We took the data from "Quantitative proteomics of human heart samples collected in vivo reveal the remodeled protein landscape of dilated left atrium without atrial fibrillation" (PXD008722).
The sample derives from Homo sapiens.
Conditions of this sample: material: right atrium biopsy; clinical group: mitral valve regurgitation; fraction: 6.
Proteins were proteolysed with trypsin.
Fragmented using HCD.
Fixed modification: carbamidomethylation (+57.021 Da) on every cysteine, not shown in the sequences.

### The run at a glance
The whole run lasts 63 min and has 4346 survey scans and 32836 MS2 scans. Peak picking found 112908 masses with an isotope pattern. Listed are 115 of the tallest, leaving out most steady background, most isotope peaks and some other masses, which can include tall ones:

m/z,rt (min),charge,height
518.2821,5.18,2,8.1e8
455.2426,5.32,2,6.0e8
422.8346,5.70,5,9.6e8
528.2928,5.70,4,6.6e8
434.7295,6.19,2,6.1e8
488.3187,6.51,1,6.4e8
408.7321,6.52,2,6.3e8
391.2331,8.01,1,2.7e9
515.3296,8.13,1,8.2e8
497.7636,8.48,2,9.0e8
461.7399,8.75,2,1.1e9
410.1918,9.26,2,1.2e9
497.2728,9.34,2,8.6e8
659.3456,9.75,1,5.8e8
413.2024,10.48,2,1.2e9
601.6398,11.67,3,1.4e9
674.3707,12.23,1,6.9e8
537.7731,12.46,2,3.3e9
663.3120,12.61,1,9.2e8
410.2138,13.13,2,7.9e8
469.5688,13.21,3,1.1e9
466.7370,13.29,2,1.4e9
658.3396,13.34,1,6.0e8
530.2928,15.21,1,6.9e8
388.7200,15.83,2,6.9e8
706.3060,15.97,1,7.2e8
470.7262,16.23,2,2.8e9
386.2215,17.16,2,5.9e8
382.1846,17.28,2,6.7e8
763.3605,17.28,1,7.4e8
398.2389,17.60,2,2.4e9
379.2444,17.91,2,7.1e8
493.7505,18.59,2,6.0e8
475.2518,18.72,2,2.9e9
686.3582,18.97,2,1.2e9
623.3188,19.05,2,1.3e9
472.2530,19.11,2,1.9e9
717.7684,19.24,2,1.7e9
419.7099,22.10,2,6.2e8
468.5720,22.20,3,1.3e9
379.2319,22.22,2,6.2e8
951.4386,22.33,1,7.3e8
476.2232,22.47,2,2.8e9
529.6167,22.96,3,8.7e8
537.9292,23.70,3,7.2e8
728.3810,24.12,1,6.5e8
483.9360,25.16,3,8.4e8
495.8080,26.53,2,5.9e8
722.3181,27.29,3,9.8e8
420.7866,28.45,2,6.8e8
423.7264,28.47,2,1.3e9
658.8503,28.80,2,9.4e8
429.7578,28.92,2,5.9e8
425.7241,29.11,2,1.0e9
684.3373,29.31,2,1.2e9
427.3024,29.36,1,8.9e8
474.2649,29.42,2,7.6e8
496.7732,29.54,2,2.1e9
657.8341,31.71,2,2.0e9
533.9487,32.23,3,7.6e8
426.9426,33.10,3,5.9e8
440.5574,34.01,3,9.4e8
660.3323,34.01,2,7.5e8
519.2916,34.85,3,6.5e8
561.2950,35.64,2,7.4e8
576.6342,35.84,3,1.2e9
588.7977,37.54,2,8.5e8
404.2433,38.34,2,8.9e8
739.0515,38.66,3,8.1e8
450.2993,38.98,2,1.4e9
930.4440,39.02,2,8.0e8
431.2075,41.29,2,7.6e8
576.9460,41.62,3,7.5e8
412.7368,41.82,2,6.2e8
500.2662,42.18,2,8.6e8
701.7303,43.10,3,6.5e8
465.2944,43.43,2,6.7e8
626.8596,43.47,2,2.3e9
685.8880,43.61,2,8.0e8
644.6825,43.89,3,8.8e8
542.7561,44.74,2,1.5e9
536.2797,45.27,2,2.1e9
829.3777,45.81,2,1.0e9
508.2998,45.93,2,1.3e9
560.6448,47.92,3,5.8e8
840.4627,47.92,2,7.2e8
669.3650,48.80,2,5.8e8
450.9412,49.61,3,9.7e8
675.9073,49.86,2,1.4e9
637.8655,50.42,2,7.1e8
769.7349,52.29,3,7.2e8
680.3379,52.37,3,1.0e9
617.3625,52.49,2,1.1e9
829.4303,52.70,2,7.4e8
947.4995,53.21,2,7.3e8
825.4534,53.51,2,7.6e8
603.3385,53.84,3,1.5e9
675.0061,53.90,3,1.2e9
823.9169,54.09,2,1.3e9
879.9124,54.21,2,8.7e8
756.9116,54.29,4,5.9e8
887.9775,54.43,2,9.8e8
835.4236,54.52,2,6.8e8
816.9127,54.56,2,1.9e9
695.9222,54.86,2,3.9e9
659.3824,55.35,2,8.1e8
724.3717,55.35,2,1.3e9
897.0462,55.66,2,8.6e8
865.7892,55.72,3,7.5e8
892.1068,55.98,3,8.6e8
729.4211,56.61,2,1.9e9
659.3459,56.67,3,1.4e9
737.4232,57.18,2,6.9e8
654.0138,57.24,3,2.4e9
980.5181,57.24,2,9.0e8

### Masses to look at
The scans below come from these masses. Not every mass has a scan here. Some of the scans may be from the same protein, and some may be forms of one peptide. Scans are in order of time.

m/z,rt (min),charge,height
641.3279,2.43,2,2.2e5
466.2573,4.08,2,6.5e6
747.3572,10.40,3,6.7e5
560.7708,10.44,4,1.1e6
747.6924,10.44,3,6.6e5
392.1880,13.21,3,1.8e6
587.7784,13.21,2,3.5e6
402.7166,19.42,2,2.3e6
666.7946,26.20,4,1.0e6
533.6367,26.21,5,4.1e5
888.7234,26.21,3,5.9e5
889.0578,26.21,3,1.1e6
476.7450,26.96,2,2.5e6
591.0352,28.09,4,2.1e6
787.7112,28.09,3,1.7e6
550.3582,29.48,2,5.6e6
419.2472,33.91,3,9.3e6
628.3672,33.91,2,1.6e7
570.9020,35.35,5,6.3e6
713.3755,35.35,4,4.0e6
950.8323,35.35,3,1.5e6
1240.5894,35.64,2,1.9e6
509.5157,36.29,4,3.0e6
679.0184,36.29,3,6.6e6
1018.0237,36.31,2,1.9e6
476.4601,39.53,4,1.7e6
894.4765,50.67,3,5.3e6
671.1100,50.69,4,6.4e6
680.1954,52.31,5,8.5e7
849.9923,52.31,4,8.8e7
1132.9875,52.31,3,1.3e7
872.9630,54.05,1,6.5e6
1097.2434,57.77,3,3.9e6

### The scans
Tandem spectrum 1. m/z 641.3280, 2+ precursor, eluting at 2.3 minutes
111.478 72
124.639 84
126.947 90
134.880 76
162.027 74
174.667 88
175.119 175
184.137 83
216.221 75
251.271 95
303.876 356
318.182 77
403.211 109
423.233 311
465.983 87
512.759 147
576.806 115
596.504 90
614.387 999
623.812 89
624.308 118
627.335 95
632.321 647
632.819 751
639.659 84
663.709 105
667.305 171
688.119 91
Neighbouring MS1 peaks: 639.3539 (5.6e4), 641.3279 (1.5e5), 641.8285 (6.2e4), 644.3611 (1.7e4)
Proposed peptide: unidentified

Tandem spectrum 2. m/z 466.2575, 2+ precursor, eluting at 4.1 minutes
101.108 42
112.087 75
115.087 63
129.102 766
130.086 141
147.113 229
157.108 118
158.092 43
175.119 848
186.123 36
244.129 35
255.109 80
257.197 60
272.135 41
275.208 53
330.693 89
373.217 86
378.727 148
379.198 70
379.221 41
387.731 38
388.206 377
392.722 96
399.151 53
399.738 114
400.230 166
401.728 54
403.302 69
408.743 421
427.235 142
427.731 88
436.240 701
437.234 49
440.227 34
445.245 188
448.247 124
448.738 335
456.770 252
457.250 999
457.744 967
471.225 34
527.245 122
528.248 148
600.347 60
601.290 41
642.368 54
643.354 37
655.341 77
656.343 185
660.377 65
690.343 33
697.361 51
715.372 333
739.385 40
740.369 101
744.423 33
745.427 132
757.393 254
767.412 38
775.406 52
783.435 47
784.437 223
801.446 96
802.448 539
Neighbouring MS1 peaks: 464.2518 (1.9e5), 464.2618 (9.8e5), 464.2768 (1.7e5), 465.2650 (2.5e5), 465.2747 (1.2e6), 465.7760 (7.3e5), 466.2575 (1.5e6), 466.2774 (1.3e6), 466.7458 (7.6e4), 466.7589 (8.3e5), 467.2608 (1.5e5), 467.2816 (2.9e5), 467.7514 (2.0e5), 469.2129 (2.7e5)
Proposed peptide: DRESLRR, 80% / something unlisted, 20%
Peak labels: 112.087 [R-NH3 immonium] | 157.108 [y1-H2O] | 158.092 [y1-NH3] | 175.119 [y1] | 255.109 [b2-NH3] | 272.135 [b2] | 330.693 [y5++] | 379.198 [b6++] | 399.738 [y6-H2O++] | 400.230 [y6-NH3++] | 408.743 [y6++] | 457.250 [precursor-H2O++] | 457.744 [precursor-NH3++] | 601.290 [b5] | 642.368 [y5-H2O] | 643.354 [y5-NH3] | 660.377 [y5] | 739.385 [b6-H2O] | 740.369 [b6-NH3] | 757.393 [b6]

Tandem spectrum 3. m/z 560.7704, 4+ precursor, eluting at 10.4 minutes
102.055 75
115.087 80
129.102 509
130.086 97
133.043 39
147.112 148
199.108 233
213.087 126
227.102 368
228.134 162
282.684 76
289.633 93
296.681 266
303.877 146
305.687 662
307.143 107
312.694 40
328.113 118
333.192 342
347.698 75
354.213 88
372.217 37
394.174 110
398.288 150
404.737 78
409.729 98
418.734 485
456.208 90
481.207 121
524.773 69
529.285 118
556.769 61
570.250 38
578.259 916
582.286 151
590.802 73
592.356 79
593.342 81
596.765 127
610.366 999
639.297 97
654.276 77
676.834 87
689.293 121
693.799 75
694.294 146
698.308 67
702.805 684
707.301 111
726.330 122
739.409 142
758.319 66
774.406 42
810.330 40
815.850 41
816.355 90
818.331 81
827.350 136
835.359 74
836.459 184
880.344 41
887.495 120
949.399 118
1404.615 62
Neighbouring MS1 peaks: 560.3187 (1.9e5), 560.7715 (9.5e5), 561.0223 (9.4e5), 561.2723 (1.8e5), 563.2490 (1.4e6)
Proposed peptide: RLKPDPEPDDKNQEPSSCK, 99%
Peak labels: 102.055 [E immonium] | 129.102 [y1-H2O] | 130.086 [y1-NH3] | 133.043 [C(cam) immonium] | 147.112 [y1] | 199.108 [int(PE-CO)] | 213.087 [int(PD)] | 227.102 [int(PE)] | 289.633 [y5++] | 296.681 [b5-H2O++] | 305.687 [b5++] | 307.143 [y2] | 328.113 [int(PDD)] | 354.213 [b6++] | 394.174 [y3] | 398.288 [b3] | 409.729 [b7-H2O++] | 418.734 [b7++] | 456.208 [int(PDDK)] | 481.207 [y4] | 524.773 [b9++] | 570.250 [int(PDDKN)] | 578.259 [y5] | 582.286 [b10++] | 592.356 [b5-H2O] | 593.342 [b5-NH3] | 596.765 [y10++] | 610.366 [b5] | 654.276 [y11++] | 689.293 [y6-H2O] | 693.799 [y12-H2O++] | 694.294 [y12-NH3++] | 698.308 [int(PDDKNQ)] | 702.805 [y12++] | 707.301 [y6] | 758.319 [y13-H2O++] | 815.850 [y14++] | 818.331 [y7-NH3] | 835.359 [y7] | 836.459 [b7] | 949.399 [y8] | 1404.615 [y12]

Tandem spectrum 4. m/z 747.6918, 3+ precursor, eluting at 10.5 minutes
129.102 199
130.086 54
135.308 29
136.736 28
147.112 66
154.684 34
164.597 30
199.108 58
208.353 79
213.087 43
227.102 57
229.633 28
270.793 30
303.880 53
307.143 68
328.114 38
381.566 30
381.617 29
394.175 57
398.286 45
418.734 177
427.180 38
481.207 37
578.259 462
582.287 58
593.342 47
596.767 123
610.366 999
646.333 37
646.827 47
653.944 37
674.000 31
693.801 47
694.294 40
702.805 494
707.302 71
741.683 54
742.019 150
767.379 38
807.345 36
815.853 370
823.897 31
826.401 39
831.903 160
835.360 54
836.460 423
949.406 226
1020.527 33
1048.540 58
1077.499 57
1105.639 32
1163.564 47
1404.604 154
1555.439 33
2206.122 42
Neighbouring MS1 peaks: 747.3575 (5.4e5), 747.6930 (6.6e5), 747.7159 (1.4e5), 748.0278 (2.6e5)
Proposed peptide: RLKPDPEPDDKNQEPSSCK with an M+1 precursor, 99%
Peak labels: 129.102 [y1-H2O] | 130.086 [y1-NH3] | 147.112 [y1] | 199.108 [int(PE-CO)] | 213.087 [int(PD)] | 227.102 [int(PE)] | 307.143 [y2] | 328.114 [int(PDD)] | 394.175 [y3] | 398.286 [b3] | 418.734 [b7++] | 481.207 [y4] | 578.259 [y5] | 582.287 [b10++] | 593.342 [b5-NH3] | 596.767 [y10++] | 610.366 [b5] | 646.333 [b11++] | 693.801 [y12-H2O++] | 694.294 [y12-NH3++] | 702.805 [y12++] | 707.302 [y6] | 741.683 [precursor-NH3+++] | 742.019 [precursor-NH3+++ M+1] | 767.379 [b13++] | 807.345 [y14-NH3++] | 815.853 [y14++] | 831.903 [b14++] | 835.360 [y7] | 836.460 [b7] | 949.406 [y8] | 1048.540 [b9] | 1077.499 [y9] | 1163.564 [b10] | 1404.604 [y12]

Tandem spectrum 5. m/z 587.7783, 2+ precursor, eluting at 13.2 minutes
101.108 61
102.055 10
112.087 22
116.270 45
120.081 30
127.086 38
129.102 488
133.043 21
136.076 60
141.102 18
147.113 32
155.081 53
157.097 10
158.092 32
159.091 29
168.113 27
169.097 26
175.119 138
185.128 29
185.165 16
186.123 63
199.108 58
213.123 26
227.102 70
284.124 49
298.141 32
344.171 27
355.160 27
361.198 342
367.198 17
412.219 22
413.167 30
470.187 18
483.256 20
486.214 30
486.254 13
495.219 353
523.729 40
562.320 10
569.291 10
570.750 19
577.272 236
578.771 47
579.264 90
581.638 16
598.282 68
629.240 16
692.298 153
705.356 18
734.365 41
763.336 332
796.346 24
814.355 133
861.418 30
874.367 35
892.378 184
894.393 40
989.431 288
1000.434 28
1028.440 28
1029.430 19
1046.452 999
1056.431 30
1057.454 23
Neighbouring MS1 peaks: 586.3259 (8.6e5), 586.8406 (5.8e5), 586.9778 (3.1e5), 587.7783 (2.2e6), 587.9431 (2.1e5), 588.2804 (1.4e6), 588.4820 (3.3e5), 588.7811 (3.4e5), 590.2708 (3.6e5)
Proposed peptide: KGPEADSEWR, 99%
Peak labels: 101.108 [a1] | 102.055 [E immonium] | 112.087 [R-NH3 immonium] | 127.086 [int(GP-CO)] | 155.081 [int(GP)] | 158.092 [y1-NH3] | 159.091 [W immonium] | 168.113 [b2-H2O] | 169.097 [b2-NH3] | 175.119 [y1] | 186.123 [b2] | 199.108 [int(PE-CO)] | 227.102 [int(PE)] | 284.124 [int(GPE)] | 298.141 [int(PEA)] | 344.171 [y2-NH3] | 355.160 [int(GPEA)] | 361.198 [y2] | 412.219 [b4] | 413.167 [int(PEAD)] | 483.256 [b5] | 486.214 [y8-H2O++] | 495.219 [y8++] | 523.729 [y9++] | 577.272 [y4] | 578.771 [precursor-H2O++] | 579.264 [precursor-NH3++] | 598.282 [b6] | 629.240 [int(PEADSE)] | 692.298 [y5] | 763.336 [y6] | 796.346 [b8-H2O] | 814.355 [b8] | 874.367 [y7-H2O] | 892.378 [y7] | 989.431 [y8] | 1000.434 [b9] | 1028.440 [y9-H2O] | 1029.430 [y9-NH3] | 1046.452 [y9]

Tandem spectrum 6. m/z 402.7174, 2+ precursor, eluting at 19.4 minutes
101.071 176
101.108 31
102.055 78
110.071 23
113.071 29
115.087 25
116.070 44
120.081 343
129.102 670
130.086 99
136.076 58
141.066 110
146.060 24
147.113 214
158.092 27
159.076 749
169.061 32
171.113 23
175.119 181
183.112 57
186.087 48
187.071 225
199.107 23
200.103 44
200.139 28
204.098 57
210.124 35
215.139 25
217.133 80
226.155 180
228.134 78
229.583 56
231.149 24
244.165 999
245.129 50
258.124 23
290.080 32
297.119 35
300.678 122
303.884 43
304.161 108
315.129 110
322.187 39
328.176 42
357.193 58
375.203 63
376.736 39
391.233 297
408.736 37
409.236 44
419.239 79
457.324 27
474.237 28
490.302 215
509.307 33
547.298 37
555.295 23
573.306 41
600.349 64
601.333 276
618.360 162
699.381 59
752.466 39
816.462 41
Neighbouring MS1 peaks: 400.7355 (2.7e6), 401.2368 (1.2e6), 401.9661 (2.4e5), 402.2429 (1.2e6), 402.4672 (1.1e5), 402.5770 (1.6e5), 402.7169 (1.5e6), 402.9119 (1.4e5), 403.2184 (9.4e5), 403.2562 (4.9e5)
Proposed peptide: DAQVFPK, 99%
Peak labels: 101.071 [Q immonium] | 101.108 [K immonium] | 120.081 [F immonium] | 129.102 [y1-H2O] | 130.086 [y1-NH3] | 147.113 [y1] | 159.076 [a2] | 169.061 [b2-H2O] | 187.071 [b2] | 200.103 [int(AQ)] | 200.139 [int(QV-CO)] | 217.133 [int(FP-CO)] | 226.155 [y2-H2O] | 228.134 [int(QV)] | 244.165 [y2] | 245.129 [int(FP)] | 297.119 [b3-H2O] | 315.129 [b3] | 375.203 [int(QVF)] | 391.233 [y3] | 490.302 [y4] | 601.333 [y5-NH3] | 618.360 [y5]

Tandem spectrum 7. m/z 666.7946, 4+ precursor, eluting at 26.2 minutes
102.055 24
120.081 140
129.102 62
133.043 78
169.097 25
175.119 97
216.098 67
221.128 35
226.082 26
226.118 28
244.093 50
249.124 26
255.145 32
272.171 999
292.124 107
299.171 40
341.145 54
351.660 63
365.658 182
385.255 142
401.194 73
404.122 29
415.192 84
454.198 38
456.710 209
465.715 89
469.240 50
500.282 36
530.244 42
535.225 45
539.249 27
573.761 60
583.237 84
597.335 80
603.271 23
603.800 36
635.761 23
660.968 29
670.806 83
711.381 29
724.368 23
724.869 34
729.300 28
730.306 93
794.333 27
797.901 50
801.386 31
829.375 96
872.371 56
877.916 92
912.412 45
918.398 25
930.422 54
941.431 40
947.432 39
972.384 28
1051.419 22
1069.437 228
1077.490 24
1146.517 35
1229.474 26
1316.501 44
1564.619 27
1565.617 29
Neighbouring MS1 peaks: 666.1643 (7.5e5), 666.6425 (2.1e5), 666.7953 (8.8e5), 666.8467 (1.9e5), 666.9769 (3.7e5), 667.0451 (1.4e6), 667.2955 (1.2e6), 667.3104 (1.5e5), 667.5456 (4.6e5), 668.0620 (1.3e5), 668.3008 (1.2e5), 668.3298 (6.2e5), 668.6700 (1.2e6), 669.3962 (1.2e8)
Proposed peptide: RCHEFVTFSCPGADKGPDTDDPR, 99%
Peak labels: 102.055 [E immonium] | 120.081 [F immonium] | 133.043 [C(cam) immonium] | 175.119 [y1] | 221.128 [int(TF-CO)] | 226.118 [int(PGA)] | 244.093 [int(GAD)] | 249.124 [int(TF)] | 255.145 [y2-NH3] | 272.171 [y2] | 292.124 [b4++] | 341.145 [int(PGAD)] | 365.658 [b5++] | 415.192 [b6++] | 454.198 [b3] | 456.710 [b7-H2O++] | 465.715 [b7++] | 469.240 [int(PGADK)] | 530.244 [b8-H2O++] | 539.249 [b8++] | 573.761 [b9-H2O++] | 583.237 [b4] | 603.271 [y5] | 670.806 [y13++] | 730.306 [b5] | 794.333 [y15++] | 801.386 [a6] | 829.375 [b6] | 872.371 [y8] | 912.412 [b7-H2O] | 918.398 [y17++] | 930.422 [b7] | 1077.490 [b8] | 1146.517 [b9-H2O]

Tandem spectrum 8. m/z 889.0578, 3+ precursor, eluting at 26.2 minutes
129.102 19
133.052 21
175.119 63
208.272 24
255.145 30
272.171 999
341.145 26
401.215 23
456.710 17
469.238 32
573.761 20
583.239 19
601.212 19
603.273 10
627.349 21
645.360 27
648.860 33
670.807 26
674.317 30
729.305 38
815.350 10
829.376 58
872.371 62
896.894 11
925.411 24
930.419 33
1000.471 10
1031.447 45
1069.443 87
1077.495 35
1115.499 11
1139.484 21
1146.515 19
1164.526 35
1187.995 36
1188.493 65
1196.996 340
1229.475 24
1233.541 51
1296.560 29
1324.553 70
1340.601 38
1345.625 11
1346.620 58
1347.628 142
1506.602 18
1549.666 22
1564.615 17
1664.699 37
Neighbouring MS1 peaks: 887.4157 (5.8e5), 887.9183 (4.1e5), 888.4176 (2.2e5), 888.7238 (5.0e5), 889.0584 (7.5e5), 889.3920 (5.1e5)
Proposed peptide: RCHEFVTFSCPGADKGPDTDDPR with an M+1 precursor, 99%
Peak labels: 175.119 [y1] | 255.145 [y2-NH3] | 272.171 [y2] | 341.145 [int(PGAD)] | 456.710 [b7-H2O++] | 469.238 [int(PGADK)] | 573.761 [b9-H2O++] | 583.239 [b4] | 603.273 [y5] | 670.807 [y13++] | 815.350 [y7] | 829.376 [b6] | 872.371 [y8] | 896.894 [b15++] | 925.411 [b16++] | 930.419 [b7] | 1000.471 [y9] | 1031.447 [b18++] | 1077.495 [b8] | 1115.499 [y10] | 1139.484 [b20++] | 1146.515 [b9-H2O] | 1164.526 [b9] | 1187.995 [b21-H2O++] | 1188.493 [b21-NH3++] | 1196.996 [b21++] | 1296.560 [a10] | 1324.553 [b10] | 1340.601 [y13] | 1549.666 [b13] | 1664.699 [b14]

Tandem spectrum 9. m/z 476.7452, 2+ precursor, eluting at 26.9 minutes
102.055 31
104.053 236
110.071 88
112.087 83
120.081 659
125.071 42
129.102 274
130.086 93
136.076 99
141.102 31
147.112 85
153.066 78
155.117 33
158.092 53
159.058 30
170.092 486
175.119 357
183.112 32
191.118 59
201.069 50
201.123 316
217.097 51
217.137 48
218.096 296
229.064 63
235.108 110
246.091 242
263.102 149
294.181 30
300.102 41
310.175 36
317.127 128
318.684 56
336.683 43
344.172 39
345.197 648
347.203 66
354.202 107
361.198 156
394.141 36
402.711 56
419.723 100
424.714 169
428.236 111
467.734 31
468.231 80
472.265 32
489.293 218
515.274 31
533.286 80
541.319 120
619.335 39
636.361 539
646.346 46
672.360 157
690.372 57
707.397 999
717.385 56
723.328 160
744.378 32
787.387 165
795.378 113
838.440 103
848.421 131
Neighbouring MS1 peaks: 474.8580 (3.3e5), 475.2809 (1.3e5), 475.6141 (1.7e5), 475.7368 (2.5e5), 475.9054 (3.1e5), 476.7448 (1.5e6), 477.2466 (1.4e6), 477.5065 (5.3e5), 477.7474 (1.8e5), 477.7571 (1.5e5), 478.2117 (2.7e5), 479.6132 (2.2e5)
Proposed peptide: NMAFKWR, 99%
Peak labels: 104.053 [M immonium] | 112.087 [R-NH3 immonium] | 120.081 [F immonium] | 158.092 [y1-NH3] | 175.119 [y1] | 218.096 [a2] | 229.064 [b2-NH3] | 246.091 [b2] | 300.102 [b3-NH3] | 317.127 [b3] | 318.684 [y4++] | 344.172 [y2-NH3] | 354.202 [y5++] | 361.198 [y2] | 419.723 [y6++] | 468.231 [precursor-NH3++] | 472.265 [y3-NH3] | 489.293 [y3] | 533.286 [int(AFKW)] | 619.335 [y4-NH3] | 636.361 [y4] | 690.372 [y5-NH3] | 707.397 [y5] | 838.440 [y6]

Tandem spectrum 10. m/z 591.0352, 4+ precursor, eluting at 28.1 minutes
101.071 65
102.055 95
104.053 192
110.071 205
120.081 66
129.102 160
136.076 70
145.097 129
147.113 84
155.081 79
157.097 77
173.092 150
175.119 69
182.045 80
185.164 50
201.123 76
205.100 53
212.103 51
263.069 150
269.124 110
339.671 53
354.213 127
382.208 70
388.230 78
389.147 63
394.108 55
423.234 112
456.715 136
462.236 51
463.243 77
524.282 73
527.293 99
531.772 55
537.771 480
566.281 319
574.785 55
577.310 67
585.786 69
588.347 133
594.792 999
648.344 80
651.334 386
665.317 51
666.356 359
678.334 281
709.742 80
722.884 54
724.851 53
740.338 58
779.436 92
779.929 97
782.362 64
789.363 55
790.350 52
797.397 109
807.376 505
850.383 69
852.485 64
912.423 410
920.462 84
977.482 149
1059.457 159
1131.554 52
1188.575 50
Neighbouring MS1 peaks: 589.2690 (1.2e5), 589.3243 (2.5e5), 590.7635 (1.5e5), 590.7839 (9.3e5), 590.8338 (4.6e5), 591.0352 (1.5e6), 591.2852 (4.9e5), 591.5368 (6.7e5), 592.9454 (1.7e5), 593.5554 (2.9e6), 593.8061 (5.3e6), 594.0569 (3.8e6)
Proposed peptide: TAIHTAAMDM(+15.99)LGGPGIESQCRK with an M+1 precursor, 99%
Peak labels: 101.071 [Q immonium] | 102.055 [E immonium] | 104.053 [M immonium] | 110.071 [H immonium] | 129.102 [y1-H2O] | 145.097 [a2] | 147.113 [y1] | 155.081 [b2-H2O] | 173.092 [b2] | 212.103 [int(GGP)] | 263.069 [int(DM(+15.99))] | 269.124 [int(GGPG)] | 339.671 [y5++] | 389.147 [int(AAMD)] | 394.108 [int(MDM(+15.99))] | 423.234 [b4] | 456.715 [b9++] | 463.243 [y3] | 524.282 [b5] | 537.771 [y9++] | 566.281 [y10++] | 574.785 [precursor-CH4SO++++] | 577.310 [b6-H2O] | 585.786 [y11-H2O++] | 594.792 [y11++] | 648.344 [b7-H2O] | 651.334 [y12++] | 666.356 [b7] | 678.334 [y5] | 724.851 [y13++] | 782.362 [y14++] | 789.363 [y6-H2O] | 790.350 [y6-NH3] | 797.397 [b8] | 807.376 [y6] | 912.423 [b9] | 920.462 [y7] | 977.482 [y8] | 1059.457 [b10] | 1131.554 [y10] | 1188.575 [y11]

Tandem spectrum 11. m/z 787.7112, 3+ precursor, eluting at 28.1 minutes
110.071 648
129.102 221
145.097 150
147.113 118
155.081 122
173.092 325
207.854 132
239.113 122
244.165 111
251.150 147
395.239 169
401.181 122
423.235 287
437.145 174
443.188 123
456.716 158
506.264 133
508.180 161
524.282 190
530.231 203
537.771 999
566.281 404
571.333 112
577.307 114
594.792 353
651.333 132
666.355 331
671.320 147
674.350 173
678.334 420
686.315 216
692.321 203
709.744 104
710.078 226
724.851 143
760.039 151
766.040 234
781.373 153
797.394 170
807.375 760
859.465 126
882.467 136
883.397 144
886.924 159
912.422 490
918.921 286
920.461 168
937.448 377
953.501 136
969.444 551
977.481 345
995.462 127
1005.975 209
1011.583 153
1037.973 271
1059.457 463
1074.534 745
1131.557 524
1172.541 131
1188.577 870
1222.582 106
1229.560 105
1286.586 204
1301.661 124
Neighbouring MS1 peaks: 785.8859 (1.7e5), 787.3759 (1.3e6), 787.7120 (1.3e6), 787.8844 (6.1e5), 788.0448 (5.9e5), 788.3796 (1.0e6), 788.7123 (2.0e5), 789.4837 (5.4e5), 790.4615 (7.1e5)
Proposed peptide: TAIHTAAMDM(+15.99)LGGPGIESQCRK with an M+1 precursor, 99%
Peak labels: 110.071 [H immonium] | 129.102 [y1-H2O] | 145.097 [a2] | 147.113 [y1] | 155.081 [b2-H2O] | 173.092 [b2] | 239.113 [int(HT)] | 251.150 [int(IH)] | 395.239 [a4] | 423.235 [b4] | 456.716 [b9++] | 524.282 [b5] | 530.231 [b10++] | 537.771 [y9++] | 566.281 [y10++] | 577.307 [b6-H2O] | 594.792 [y11++] | 651.333 [y12++] | 666.355 [b7] | 678.334 [y5] | 692.321 [b14++] | 724.851 [y13++] | 766.040 [precursor-CH4SO+++] | 781.373 [precursor-H2O+++] | 797.394 [b8] | 807.375 [y6] | 883.397 [y16++] | 886.924 [y17-CH4SO++] | 912.422 [b9] | 918.921 [y17++] | 920.461 [y7] | 937.448 [y18-CH4SO++] | 969.444 [y18++] | 977.481 [y8] | 995.462 [b10-CH4SO] | 1005.975 [y19-CH4SO++] | 1037.973 [y19++] | 1059.457 [b10] | 1074.534 [y9] | 1131.557 [y10] | 1172.541 [b11] | 1188.577 [y11] | 1222.582 [b13-CH4SO] | 1229.560 [b12] | 1286.586 [b13] | 1301.661 [y12]

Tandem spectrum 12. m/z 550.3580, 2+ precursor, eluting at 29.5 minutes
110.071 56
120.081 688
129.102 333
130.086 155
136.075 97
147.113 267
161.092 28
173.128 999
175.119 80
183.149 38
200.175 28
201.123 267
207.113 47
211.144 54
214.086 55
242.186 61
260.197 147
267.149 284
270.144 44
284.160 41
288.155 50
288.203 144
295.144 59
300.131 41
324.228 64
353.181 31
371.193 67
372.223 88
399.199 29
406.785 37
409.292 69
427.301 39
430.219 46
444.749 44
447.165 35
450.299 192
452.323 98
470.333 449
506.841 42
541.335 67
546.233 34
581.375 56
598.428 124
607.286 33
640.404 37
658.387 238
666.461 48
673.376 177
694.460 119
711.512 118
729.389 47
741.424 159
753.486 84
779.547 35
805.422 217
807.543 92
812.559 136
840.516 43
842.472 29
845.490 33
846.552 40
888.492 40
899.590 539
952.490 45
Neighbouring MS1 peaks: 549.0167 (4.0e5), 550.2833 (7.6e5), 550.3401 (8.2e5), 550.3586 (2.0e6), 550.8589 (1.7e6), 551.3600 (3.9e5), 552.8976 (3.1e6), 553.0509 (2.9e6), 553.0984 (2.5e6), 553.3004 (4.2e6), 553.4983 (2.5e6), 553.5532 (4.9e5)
Proposed peptide: SLSTLKPLLK, 99%
Peak labels: 129.102 [y1-H2O] | 130.086 [y1-NH3] | 147.113 [y1] | 173.128 [a2] | 183.149 [int(PL-CO)] | 201.123 [b2] | 211.144 [int(PL)] | 242.186 [y2-H2O] | 260.197 [y2] | 270.144 [b3-H2O] | 288.155 [b3] | 324.228 [int(PLL)] | 371.193 [b4-H2O] | 406.785 [y7++] | 450.299 [y8++] | 452.323 [y4-H2O] | 470.333 [y4] | 506.841 [y9++] | 598.428 [y5] | 711.512 [y6] | 812.559 [y7] | 840.516 [b8] | 899.590 [y8]

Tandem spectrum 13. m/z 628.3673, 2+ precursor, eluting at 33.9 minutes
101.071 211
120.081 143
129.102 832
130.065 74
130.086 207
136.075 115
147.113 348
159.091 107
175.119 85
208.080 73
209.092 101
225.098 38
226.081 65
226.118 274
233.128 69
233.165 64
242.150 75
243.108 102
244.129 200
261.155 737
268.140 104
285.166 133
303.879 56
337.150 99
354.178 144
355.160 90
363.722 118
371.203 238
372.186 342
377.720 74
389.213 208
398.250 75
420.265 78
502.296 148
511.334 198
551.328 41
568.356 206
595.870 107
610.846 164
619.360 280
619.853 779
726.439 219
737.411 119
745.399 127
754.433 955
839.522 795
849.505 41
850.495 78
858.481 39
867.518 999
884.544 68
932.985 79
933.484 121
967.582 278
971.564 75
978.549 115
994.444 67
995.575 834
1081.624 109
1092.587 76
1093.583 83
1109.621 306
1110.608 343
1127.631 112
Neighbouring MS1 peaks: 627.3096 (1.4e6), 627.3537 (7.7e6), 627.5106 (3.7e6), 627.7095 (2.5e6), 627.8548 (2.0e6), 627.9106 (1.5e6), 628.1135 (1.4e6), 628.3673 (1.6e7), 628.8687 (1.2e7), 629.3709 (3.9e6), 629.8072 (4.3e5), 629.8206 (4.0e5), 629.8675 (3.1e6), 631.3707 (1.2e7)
Proposed peptide: QRLLGWIQNK, 99%
Peak labels: 101.071 [a1] | 129.102 [y1-H2O] | 130.086 [y1-NH3] | 147.113 [y1] | 159.091 [W immonium] | 242.150 [int(IQ)] | 243.108 [int(QN)] | 244.129 [y2-NH3] | 261.155 [y2] | 268.140 [b2-NH3] | 285.166 [b2] | 371.203 [y3-H2O] | 372.186 [y3-NH3] | 377.720 [b6++] | 389.213 [y3] | 398.250 [b3] | 502.296 [y4] | 511.334 [b4] | 551.328 [b5-NH3] | 568.356 [b5] | 619.360 [precursor-H2O++] | 619.853 [precursor-NH3++] | 726.439 [a6] | 737.411 [b6-NH3] | 745.399 [y6] | 754.433 [b6] | 839.522 [a7] | 849.505 [b7-H2O] | 850.495 [b7-NH3] | 858.481 [y7] | 867.518 [b7] | 967.582 [a8] | 971.564 [y8] | 978.549 [b8-NH3] | 995.575 [b8] | 1081.624 [a9] | 1092.587 [b9-NH3] | 1093.583 [b9-NH3 M+1] | 1109.621 [b9]

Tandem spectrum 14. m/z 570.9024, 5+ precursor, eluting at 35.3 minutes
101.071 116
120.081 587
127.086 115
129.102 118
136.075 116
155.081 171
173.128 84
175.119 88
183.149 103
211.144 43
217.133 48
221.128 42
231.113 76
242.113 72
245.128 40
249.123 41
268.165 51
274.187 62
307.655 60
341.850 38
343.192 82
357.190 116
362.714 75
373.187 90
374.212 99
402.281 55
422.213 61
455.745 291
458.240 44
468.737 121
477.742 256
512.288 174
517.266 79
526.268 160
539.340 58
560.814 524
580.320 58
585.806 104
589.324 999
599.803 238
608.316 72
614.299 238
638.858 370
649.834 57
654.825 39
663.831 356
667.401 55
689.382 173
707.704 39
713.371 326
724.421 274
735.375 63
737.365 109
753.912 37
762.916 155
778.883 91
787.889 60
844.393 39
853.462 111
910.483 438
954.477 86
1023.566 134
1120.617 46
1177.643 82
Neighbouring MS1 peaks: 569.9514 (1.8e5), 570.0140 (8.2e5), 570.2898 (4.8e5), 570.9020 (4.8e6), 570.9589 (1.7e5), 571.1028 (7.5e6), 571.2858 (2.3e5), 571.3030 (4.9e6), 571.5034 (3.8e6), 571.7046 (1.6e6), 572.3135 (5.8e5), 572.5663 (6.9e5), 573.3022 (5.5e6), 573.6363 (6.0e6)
Proposed peptide: YKGQHVPGSPFQFTVGPLGEGGAHKVR, 99%
Peak labels: 101.071 [Q immonium] | 120.081 [F immonium] | 127.086 [int(PG-CO)] | 136.075 [Y immonium] | 155.081 [int(PG)] | 175.119 [y1] | 183.149 [int(PL-CO)] | 211.144 [int(PL)] | 217.133 [int(PF-CO)] | 221.128 [int(FT-CO)] | 231.113 [int(FT-H2O)] | 242.113 [int(PGS)] | 245.128 [int(PF)] | 249.123 [int(FT)] | 268.165 [int(GPL)] | 274.187 [y2] | 307.655 [b5++] | 357.190 [b6++] | 362.714 [y7++] | 373.187 [int(PFQ)] | 374.212 [y11+++] | 402.281 [y3] | 422.213 [int(GQHV)] | 455.745 [y9++] | 468.737 [b9-H2O++] | 477.742 [b9++] | 512.288 [y10++] | 517.266 [b10-H2O++] | 526.268 [b10++] | 539.340 [y4] | 560.814 [y11++] | 580.320 [y12-H2O++] | 589.324 [y12++] | 599.803 [b11++] | 614.299 [b5] | 638.858 [y13++] | 654.825 [b12-H2O++] | 663.831 [b12++] | 667.401 [y6] | 689.382 [y14++] | 713.371 [b6] | 724.421 [y7] | 737.365 [b13++] | 753.912 [y15-H2O++] | 762.916 [y15++] | 778.883 [b14-H2O++] | 787.889 [b14++] | 853.462 [y8] | 910.483 [y9] | 954.477 [b9] | 1023.566 [y10] | 1120.617 [y11] | 1177.643 [y12]

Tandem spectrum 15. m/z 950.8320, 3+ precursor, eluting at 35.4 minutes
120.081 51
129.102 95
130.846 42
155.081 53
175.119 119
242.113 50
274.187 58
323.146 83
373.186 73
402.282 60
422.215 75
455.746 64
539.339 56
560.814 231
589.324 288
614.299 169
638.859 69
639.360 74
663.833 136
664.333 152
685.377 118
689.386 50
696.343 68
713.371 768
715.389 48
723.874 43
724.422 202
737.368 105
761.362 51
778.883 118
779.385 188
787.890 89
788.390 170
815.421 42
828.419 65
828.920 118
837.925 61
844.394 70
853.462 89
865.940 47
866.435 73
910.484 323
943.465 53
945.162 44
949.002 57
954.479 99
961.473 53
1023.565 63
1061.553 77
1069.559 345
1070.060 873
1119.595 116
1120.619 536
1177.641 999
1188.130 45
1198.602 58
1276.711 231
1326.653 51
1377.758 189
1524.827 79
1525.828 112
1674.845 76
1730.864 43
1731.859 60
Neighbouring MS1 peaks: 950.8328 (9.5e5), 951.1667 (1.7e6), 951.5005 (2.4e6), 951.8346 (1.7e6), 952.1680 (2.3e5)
Same neutral mass as scan 14, in a different charge state and at about the same time. The peaks in common include that scan's y9++, y10, y11, y11++, y12, y12++, y13++ and y14++.
Proposed peptide: YKGQHVPGSPFQFTVGPLGEGGAHKVR, 98%
Peak labels: 120.081 [F immonium] | 155.081 [int(PG)] | 175.119 [y1] | 242.113 [int(PGS)] | 274.187 [y2] | 323.146 [int(GQH)] | 373.186 [int(PFQ)] | 402.282 [y3] | 422.215 [int(GQHV)] | 455.746 [y9++] | 539.339 [y4] | 560.814 [y11++] | 589.324 [y12++] | 614.299 [b5] | 638.859 [y13++] | 639.360 [y13++ M+1] | 663.833 [b12++] | 664.333 [b12++ M+1] | 685.377 [a6] | 689.386 [y14++] | 696.343 [b6-NH3] | 713.371 [b6] | 724.422 [y7] | 737.368 [b13++] | 778.883 [b14-H2O++] | 779.385 [b14-H2O++ M+1] | 787.890 [b14++] | 828.419 [b15-H2O++] | 828.920 [b15-H2O++ M+1] | 853.462 [y8] | 865.940 [b16++] | 866.435 [b16++ M+1] | 910.484 [y9] | 945.162 [precursor-NH3+++] | 949.002 [y18++] | 954.479 [b9] | 1023.565 [y10] | 1069.559 [y21++] | 1120.619 [y11] | 1177.641 [y12] | 1198.602 [b11] | 1276.711 [y13] | 1326.653 [b12] | 1377.758 [y14] | 1524.827 [y15] | 1525.828 [y15 M+1] | 1730.864 [b16] | 1731.859 [b16 M+1]

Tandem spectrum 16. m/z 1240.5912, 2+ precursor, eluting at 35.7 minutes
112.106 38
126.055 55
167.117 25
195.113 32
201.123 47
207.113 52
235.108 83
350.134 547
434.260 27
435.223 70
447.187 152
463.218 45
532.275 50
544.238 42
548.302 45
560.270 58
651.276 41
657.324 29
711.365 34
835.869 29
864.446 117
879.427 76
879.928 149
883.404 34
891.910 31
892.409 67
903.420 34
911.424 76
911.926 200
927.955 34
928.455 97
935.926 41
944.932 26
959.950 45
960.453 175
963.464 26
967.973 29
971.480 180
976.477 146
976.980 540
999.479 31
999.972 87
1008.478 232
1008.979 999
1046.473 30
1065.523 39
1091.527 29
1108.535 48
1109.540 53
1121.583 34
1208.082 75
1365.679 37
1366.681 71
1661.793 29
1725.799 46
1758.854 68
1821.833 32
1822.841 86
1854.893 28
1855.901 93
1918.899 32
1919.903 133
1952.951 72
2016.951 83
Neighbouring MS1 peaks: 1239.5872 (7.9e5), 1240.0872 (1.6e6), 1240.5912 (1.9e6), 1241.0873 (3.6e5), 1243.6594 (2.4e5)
Proposed peptide: unassigned

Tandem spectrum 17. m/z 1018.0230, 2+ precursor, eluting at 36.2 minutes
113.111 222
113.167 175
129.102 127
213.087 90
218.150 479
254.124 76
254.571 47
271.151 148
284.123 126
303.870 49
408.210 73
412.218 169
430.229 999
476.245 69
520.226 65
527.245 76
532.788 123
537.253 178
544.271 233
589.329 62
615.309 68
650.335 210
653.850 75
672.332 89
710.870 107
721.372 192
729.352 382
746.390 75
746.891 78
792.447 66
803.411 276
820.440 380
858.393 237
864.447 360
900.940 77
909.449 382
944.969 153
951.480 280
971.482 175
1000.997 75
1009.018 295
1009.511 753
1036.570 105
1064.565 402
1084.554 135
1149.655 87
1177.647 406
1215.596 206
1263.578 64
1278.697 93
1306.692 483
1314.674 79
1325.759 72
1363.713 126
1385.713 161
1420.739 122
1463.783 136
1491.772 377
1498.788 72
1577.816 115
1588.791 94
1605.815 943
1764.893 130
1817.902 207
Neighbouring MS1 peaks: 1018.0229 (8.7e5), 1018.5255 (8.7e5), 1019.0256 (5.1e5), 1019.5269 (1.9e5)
Proposed peptide: NRHEIAVMLLEGGANPDAK, 99%
Peak labels: 129.102 [y1-H2O] | 213.087 [int(PD)] | 218.150 [y2] | 254.124 [b2-NH3] | 271.151 [b2] | 284.123 [int(PDA)] | 408.210 [b3] | 412.218 [y4-H2O] | 430.229 [y4] | 520.226 [b4-NH3] | 527.245 [y5-NH3] | 532.788 [b9++] | 537.253 [b4] | 544.271 [y5] | 589.329 [b10++] | 615.309 [y6] | 650.335 [b5] | 653.850 [b11++] | 672.332 [y7] | 710.870 [b13++] | 721.372 [b6] | 729.352 [y8] | 746.390 [b14++] | 746.891 [b14++ M+1] | 792.447 [a7] | 803.411 [b15++] | 820.440 [b7] | 858.393 [y9] | 900.940 [b17-NH3++] | 909.449 [b17++] | 944.969 [b18++] | 951.480 [b8] | 971.482 [y10] | 1009.018 [precursor-H2O++] | 1009.511 [precursor-NH3++] | 1036.570 [a9] | 1064.565 [b9] | 1084.554 [y11] | 1149.655 [a10] | 1177.647 [b10] | 1215.596 [y12] | 1278.697 [a11] | 1306.692 [b11] | 1314.674 [y13] | 1363.713 [b12] | 1385.713 [y14] | 1420.739 [b13] | 1463.783 [a14] | 1491.772 [b14] | 1498.788 [y15] | 1577.816 [a15] | 1588.791 [b15-NH3] | 1605.815 [b15] | 1764.893 [y17] | 1817.902 [b17]

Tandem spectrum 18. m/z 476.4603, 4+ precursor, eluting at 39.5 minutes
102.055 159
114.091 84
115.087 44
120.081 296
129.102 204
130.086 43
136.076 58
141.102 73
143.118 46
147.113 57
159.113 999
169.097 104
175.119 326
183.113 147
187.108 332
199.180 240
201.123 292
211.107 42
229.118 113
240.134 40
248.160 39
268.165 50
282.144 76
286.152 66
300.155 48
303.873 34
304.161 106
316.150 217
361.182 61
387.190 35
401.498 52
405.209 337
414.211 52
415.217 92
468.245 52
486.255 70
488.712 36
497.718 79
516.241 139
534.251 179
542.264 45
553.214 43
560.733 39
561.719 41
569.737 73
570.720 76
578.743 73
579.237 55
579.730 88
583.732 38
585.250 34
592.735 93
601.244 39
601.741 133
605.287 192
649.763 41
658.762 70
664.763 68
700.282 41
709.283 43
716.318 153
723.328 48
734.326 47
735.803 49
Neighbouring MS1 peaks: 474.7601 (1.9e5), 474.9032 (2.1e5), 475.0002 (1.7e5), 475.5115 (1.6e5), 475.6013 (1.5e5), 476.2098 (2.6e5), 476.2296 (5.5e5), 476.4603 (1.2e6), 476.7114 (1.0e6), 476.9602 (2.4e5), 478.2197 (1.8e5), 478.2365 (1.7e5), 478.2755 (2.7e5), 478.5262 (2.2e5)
Proposed peptide: LFDVCGSQDFESDLDR, 60% / something unlisted, 40%
Peak labels: 102.055 [E immonium] | 120.081 [F immonium] | 175.119 [y1] | 605.287 [y5] | 716.318 [y6-H2O] | 734.326 [y6]

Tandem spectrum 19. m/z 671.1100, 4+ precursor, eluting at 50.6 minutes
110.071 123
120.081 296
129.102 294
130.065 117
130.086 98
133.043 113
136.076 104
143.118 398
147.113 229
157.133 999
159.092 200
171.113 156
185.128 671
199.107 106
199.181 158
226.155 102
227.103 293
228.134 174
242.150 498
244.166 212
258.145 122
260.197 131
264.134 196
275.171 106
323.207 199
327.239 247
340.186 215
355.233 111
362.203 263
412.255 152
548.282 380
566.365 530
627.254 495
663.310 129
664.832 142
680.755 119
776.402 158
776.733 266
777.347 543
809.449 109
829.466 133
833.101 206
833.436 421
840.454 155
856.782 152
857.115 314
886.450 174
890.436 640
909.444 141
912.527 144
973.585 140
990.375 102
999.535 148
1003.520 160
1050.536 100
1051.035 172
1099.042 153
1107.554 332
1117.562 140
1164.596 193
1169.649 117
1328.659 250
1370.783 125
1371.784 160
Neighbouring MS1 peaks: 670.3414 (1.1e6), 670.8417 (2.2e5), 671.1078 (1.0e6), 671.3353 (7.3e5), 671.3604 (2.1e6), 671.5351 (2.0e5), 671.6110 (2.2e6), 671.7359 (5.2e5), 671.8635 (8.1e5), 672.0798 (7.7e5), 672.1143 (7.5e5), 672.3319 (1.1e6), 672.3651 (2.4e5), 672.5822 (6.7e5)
Proposed peptide: LAGIINFQRPKDPNNLLNDWSQK, 99%
Peak labels: 120.081 [F immonium] | 129.102 [y1-H2O] | 130.086 [y1-NH3] | 143.118 [int(GI-CO)] | 147.113 [y1] | 157.133 [a2] | 159.092 [W immonium] | 171.113 [int(GI)] | 185.128 [b2] | 226.155 [int(PK)] | 228.134 [int(IN)] | 242.150 [b3] | 258.145 [y2-NH3] | 275.171 [y2] | 327.239 [a4] | 355.233 [b4] | 362.203 [y3] | 548.282 [y4] | 663.310 [y5] | 664.832 [y11++] | 776.402 [y19+++] | 776.733 [y19+++ M+1] | 777.347 [y6] | 833.101 [y21+++] | 833.436 [y21+++ M+1] | 840.454 [b8-NH3] | 856.782 [y22+++] | 857.115 [y22+++ M+1] | 890.436 [y7] | 1003.520 [y8] | 1050.536 [y17++] | 1051.035 [y17++ M+1] | 1099.042 [y18-NH3++] | 1107.554 [y18++] | 1117.562 [y9] | 1328.659 [y11]

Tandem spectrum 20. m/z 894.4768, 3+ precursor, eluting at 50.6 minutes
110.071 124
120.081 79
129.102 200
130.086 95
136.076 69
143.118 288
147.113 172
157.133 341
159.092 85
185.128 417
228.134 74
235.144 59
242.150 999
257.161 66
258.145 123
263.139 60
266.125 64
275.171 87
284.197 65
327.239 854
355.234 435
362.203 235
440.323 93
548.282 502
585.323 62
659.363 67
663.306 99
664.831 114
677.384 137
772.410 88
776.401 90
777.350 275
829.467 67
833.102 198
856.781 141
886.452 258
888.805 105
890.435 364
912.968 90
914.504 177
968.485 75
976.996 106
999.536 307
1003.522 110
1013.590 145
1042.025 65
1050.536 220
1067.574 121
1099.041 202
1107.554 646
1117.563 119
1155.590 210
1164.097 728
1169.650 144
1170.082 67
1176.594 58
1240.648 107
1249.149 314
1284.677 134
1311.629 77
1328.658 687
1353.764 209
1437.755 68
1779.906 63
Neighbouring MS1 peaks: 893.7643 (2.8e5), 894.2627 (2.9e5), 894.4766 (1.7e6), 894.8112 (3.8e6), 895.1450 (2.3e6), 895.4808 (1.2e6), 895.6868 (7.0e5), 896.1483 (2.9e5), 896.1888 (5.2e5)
The same neutral mass as scan 19, in a different charge state and at about the same time. Recurring here: scan 19's y8, y9, y11, y11++, y17++, y18++, y21+++ and y22+++.
Proposed peptide: LAGIINFQRPKDPNNLLNDWSQK, 99%
Peak labels: 120.081 [F immonium] | 129.102 [y1-H2O] | 130.086 [y1-NH3] | 147.113 [y1] | 157.133 [a2] | 159.092 [W immonium] | 185.128 [b2] | 228.134 [int(IN)] | 242.150 [b3] | 257.161 [y2-H2O] | 258.145 [y2-NH3] | 275.171 [y2] | 284.197 [int(GII)] | 327.239 [a4] | 355.234 [b4] | 362.203 [y3] | 548.282 [y4] | 663.306 [y5] | 664.831 [y11++] | 677.384 [b12++] | 777.350 [y6] | 833.102 [y21+++] | 856.781 [y22+++] | 888.805 [precursor-NH3+++] | 890.435 [y7] | 912.968 [y15++] | 968.485 [y16-NH3++] | 976.996 [y16++] | 1003.522 [y8] | 1013.590 [b9] | 1042.025 [y17-NH3++] | 1050.536 [y17++] | 1067.574 [b19++] | 1099.041 [y18-NH3++] | 1107.554 [y18++] | 1117.563 [y9] | 1155.590 [y19-NH3++] | 1164.097 [y19++] | 1249.149 [y21++] | 1284.677 [y22++] | 1311.629 [y11-NH3] | 1328.658 [y11] | 1353.764 [b12]

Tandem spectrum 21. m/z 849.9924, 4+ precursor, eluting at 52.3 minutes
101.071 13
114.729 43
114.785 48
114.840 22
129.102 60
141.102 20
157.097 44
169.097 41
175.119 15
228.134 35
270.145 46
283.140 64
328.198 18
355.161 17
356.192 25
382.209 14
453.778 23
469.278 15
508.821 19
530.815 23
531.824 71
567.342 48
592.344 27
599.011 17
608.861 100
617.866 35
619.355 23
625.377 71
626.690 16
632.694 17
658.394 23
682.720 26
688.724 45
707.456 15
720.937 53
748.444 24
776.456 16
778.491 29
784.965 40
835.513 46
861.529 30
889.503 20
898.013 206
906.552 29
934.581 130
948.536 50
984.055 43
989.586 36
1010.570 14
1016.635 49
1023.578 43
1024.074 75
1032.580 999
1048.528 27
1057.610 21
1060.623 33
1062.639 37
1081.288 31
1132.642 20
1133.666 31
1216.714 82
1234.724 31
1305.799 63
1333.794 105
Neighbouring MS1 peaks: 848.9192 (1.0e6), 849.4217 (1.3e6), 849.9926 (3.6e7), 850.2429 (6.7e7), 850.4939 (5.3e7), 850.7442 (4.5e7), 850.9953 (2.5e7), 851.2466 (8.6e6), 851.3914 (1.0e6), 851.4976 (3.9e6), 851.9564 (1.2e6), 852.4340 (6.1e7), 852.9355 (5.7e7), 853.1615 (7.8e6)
Proposed peptide: GVAGALRPLVQATVPATPEQPVLDLKRPFLSR, 99%
Peak labels: 101.071 [Q immonium] | 129.102 [a2] | 141.102 [int(PA-CO)] | 157.097 [b2] | 169.097 [int(PA)] | 175.119 [y1] | 228.134 [b3] | 270.145 [int(PAT)] | 328.198 [a5] | 355.161 [int(PEQ)] | 356.192 [b5] | 469.278 [b6] | 508.821 [y8++] | 531.824 [b11++] | 567.342 [b12++] | 599.011 [y15+++] | 608.861 [b13-H2O++] | 617.866 [b13++] | 619.355 [y5] | 625.377 [b7] | 632.694 [y16+++] | 658.394 [b14-H2O++] | 688.724 [y18+++] | 720.937 [y12++] | 776.456 [y13-NH3++] | 784.965 [y13++] | 835.513 [b9] | 889.503 [y15-NH3++] | 898.013 [y15++] | 934.581 [b10] | 948.536 [y16++] | 984.055 [y17++] | 1016.635 [y8] | 1023.578 [y18-H2O++] | 1024.074 [y18-NH3++] | 1032.580 [y18++] | 1062.639 [b11] | 1132.642 [y20++] | 1216.714 [b13-H2O] | 1234.724 [b13] | 1305.799 [a14] | 1333.794 [b14]

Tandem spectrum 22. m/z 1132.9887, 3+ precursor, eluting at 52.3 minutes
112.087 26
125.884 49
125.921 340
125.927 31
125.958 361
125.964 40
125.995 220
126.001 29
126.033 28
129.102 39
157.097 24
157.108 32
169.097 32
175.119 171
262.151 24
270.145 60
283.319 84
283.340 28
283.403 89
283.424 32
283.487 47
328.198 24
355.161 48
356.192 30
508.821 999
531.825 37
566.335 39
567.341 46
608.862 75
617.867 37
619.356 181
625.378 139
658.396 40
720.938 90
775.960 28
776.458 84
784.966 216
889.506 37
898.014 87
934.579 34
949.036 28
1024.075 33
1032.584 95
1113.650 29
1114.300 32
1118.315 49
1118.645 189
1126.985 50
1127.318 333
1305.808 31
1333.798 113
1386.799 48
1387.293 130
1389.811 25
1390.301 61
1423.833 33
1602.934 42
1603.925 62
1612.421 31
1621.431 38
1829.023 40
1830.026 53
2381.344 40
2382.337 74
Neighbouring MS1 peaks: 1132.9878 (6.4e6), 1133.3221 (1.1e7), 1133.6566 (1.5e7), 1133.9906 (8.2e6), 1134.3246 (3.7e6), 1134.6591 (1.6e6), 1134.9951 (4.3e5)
The same neutral mass as scan 21, in a different charge state and at about the same time. Recurring here: scan 21's b14, y1, y5, y8++, y12++, y13++, y15++ and y18++.
Proposed peptide: GVAGALRPLVQATVPATPEQPVLDLKRPFLSR, 99%
Peak labels: 112.087 [R-NH3 immonium] | 129.102 [a2] | 157.097 [b2] | 157.108 [y1-H2O] | 169.097 [int(PA)] | 175.119 [y1] | 262.151 [y2] | 270.145 [int(PAT)] | 328.198 [a5] | 355.161 [int(PEQ)] | 356.192 [b5] | 508.821 [y8++] | 531.825 [b11++] | 566.335 [y9++] | 567.341 [b12++] | 608.862 [b13-H2O++] | 617.867 [b13++] | 619.356 [y5] | 625.378 [b7] | 658.396 [b14-H2O++] | 720.938 [y12++] | 775.960 [y13-H2O++] | 776.458 [y13-NH3++] | 784.966 [y13++] | 889.506 [y15-NH3++] | 898.014 [y15++] | 934.579 [b10] | 1024.075 [y18-NH3++] | 1032.584 [y18++] | 1113.650 [y9-H2O] | 1126.985 [precursor-H2O+++] | 1127.318 [precursor-NH3+++] | 1305.808 [a14] | 1333.798 [b14] | 1386.799 [y25++] | 1387.293 [y25++ M+1] | 1389.811 [b27++] | 1390.301 [b27++ M+1] | 1423.833 [y12-NH3] | 1602.934 [b17] | 1603.925 [b17 M+1] | 1612.421 [y30-NH3++] | 1829.023 [b19] | 1830.026 [b19 M+1]

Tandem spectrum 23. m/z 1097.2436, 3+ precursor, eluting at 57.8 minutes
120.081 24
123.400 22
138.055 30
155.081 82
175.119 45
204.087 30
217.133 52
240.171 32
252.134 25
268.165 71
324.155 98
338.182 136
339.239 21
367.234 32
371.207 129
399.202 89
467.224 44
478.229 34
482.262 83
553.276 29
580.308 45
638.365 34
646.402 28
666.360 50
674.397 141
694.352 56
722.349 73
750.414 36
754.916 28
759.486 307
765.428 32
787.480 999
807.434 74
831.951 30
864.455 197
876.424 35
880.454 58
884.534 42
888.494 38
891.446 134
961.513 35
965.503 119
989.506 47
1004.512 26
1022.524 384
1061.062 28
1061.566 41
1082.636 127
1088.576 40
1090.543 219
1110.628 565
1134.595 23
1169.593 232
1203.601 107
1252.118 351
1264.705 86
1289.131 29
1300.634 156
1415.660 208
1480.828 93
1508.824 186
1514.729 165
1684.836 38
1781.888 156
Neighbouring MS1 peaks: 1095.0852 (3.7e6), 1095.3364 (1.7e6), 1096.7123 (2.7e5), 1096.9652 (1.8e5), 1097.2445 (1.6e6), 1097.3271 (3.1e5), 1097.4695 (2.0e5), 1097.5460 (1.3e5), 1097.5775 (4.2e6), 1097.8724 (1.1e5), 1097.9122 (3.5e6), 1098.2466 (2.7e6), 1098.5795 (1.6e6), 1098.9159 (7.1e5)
Proposed peptide: VRGTLFLPPEPGPFPGIVDMFGTGGGLLEYR, 99%
Peak labels: 120.081 [b2-NH3++] | 155.081 [int(PG)] | 175.119 [y1] | 252.134 [int(PGP)] | 268.165 [int(PGI)] | 324.155 [int(PPE)] | 338.182 [y2] | 367.234 [int(PGIV)] | 399.202 [int(PGPF)] | 467.224 [y3] | 478.229 [int(PPEPG)] | 482.262 [int(PGIVD)] | 553.276 [int(PGPFPG)] | 580.308 [y4] | 646.402 [a6] | 674.397 [b6] | 750.414 [y6] | 754.916 [b14++] | 759.486 [a7] | 787.480 [b7] | 807.434 [y7] | 831.951 [b16++] | 864.455 [y8] | 884.534 [b8] | 888.494 [b17++] | 891.446 [y17++] | 965.503 [y9] | 1004.512 [y10-H2O] | 1022.524 [y10] | 1061.062 [b20++] | 1061.566 [b20++ M+1] | 1082.636 [a10] | 1090.543 [y21++] | 1110.628 [b10] | 1134.595 [b21++] | 1169.593 [y11] | 1203.601 [y23++] | 1252.118 [y24++] | 1264.705 [b12] | 1300.634 [y12] | 1415.660 [y13] | 1480.828 [a14] | 1508.824 [b14] | 1514.729 [y14] | 1684.836 [y16] | 1781.888 [y17]

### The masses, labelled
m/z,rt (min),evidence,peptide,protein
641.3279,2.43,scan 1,no label,-
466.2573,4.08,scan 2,DRESLRR (uncertain),"EIF3A, if the peptide is right"
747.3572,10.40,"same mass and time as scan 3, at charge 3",RLKPDPEPDDKNQEPSSCK,PSME3IP1
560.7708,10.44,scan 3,RLKPDPEPDDKNQEPSSCK,PSME3IP1
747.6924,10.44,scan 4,RLKPDPEPDDKNQEPSSCK with an M+1 precursor,PSME3IP1
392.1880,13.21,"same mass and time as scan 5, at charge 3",KGPEADSEWR,EIF3A
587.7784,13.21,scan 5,KGPEADSEWR,EIF3A
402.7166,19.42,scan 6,DAQVFPK,PYROXD2
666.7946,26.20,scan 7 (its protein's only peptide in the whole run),RCHEFVTFSCPGADKGPDTDDPR,PRKCA (rests on one peptide)
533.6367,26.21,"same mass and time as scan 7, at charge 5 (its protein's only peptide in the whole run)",RCHEFVTFSCPGADKGPDTDDPR,PRKCA (rests on one peptide)
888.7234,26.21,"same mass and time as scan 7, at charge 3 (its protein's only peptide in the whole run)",RCHEFVTFSCPGADKGPDTDDPR,PRKCA (rests on one peptide)
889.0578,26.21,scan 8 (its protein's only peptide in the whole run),RCHEFVTFSCPGADKGPDTDDPR with an M+1 precursor,PRKCA (rests on one peptide)
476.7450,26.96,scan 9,NMAFKWR,UQCRFS1 (or a close relative)
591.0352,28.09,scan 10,TAIHTAAMDM(+15.99)LGGPGIESQCRK with an M+1 precursor,HSDL2
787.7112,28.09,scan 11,TAIHTAAMDM(+15.99)LGGPGIESQCRK with an M+1 precursor,HSDL2
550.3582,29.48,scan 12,SLSTLKPLLK,PYROXD2
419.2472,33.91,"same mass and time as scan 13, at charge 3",QRLLGWIQNK,FLNA (or a close relative)
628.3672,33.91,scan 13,QRLLGWIQNK,FLNA (or a close relative)
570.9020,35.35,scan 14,YKGQHVPGSPFQFTVGPLGEGGAHKVR,FLNA
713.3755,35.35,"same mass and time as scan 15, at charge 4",YKGQHVPGSPFQFTVGPLGEGGAHKVR,FLNA
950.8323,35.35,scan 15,YKGQHVPGSPFQFTVGPLGEGGAHKVR,FLNA
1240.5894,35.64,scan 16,no label,-
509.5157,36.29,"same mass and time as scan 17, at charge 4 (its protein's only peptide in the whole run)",NRHEIAVMLLEGGANPDAK,PSMD10 (rests on one peptide)
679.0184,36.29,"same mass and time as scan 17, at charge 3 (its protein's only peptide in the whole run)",NRHEIAVMLLEGGANPDAK,PSMD10 (rests on one peptide)
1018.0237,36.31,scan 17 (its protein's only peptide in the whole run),NRHEIAVMLLEGGANPDAK,PSMD10 (rests on one peptide)
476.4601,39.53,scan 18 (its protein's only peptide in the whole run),LFDVCGSQDFESDLDR (uncertain),"RAD50, if the peptide is right (rests on one peptide)"
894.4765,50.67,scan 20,LAGIINFQRPKDPNNLLNDWSQK,PSMD12
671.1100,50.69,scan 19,LAGIINFQRPKDPNNLLNDWSQK,PSMD12
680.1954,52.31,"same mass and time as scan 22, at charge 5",GVAGALRPLVQATVPATPEQPVLDLKRPFLSR,UQCRFS1 (or a close relative)
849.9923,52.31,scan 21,GVAGALRPLVQATVPATPEQPVLDLKRPFLSR,UQCRFS1 (or a close relative)
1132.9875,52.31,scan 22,GVAGALRPLVQATVPATPEQPVLDLKRPFLSR,UQCRFS1 (or a close relative)
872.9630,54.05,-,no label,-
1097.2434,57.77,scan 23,VRGTLFLPPEPGPFPGIVDMFGTGGGLLEYR,ACOT2 (or a close relative)

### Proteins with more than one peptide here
- Scans 6 and 12: 2 peptides of Pyridine nucleotide-disulfide oxidoreductase domain-containing protein 2 (PYROXD2, Q8N2H3). These scans cover residues 155-161 and 198-207 of its 581 residues.
- Scans 9, 21 and 22: 2 peptides of Cytochrome b-c1 complex subunit Rieske, mitochondrial (UQCRFS1, P47985). These scans cover residues 21-52 and 164-170 of its 274 residues. Each could also come from a close relative.
- Scans 13, 14 and 15: 2 peptides of Filamin-A (FLNA, P21333). These scans cover residues 170-179 and 2216-2242 of its 2647 residues. 1 of the peptides could also come from a close relative.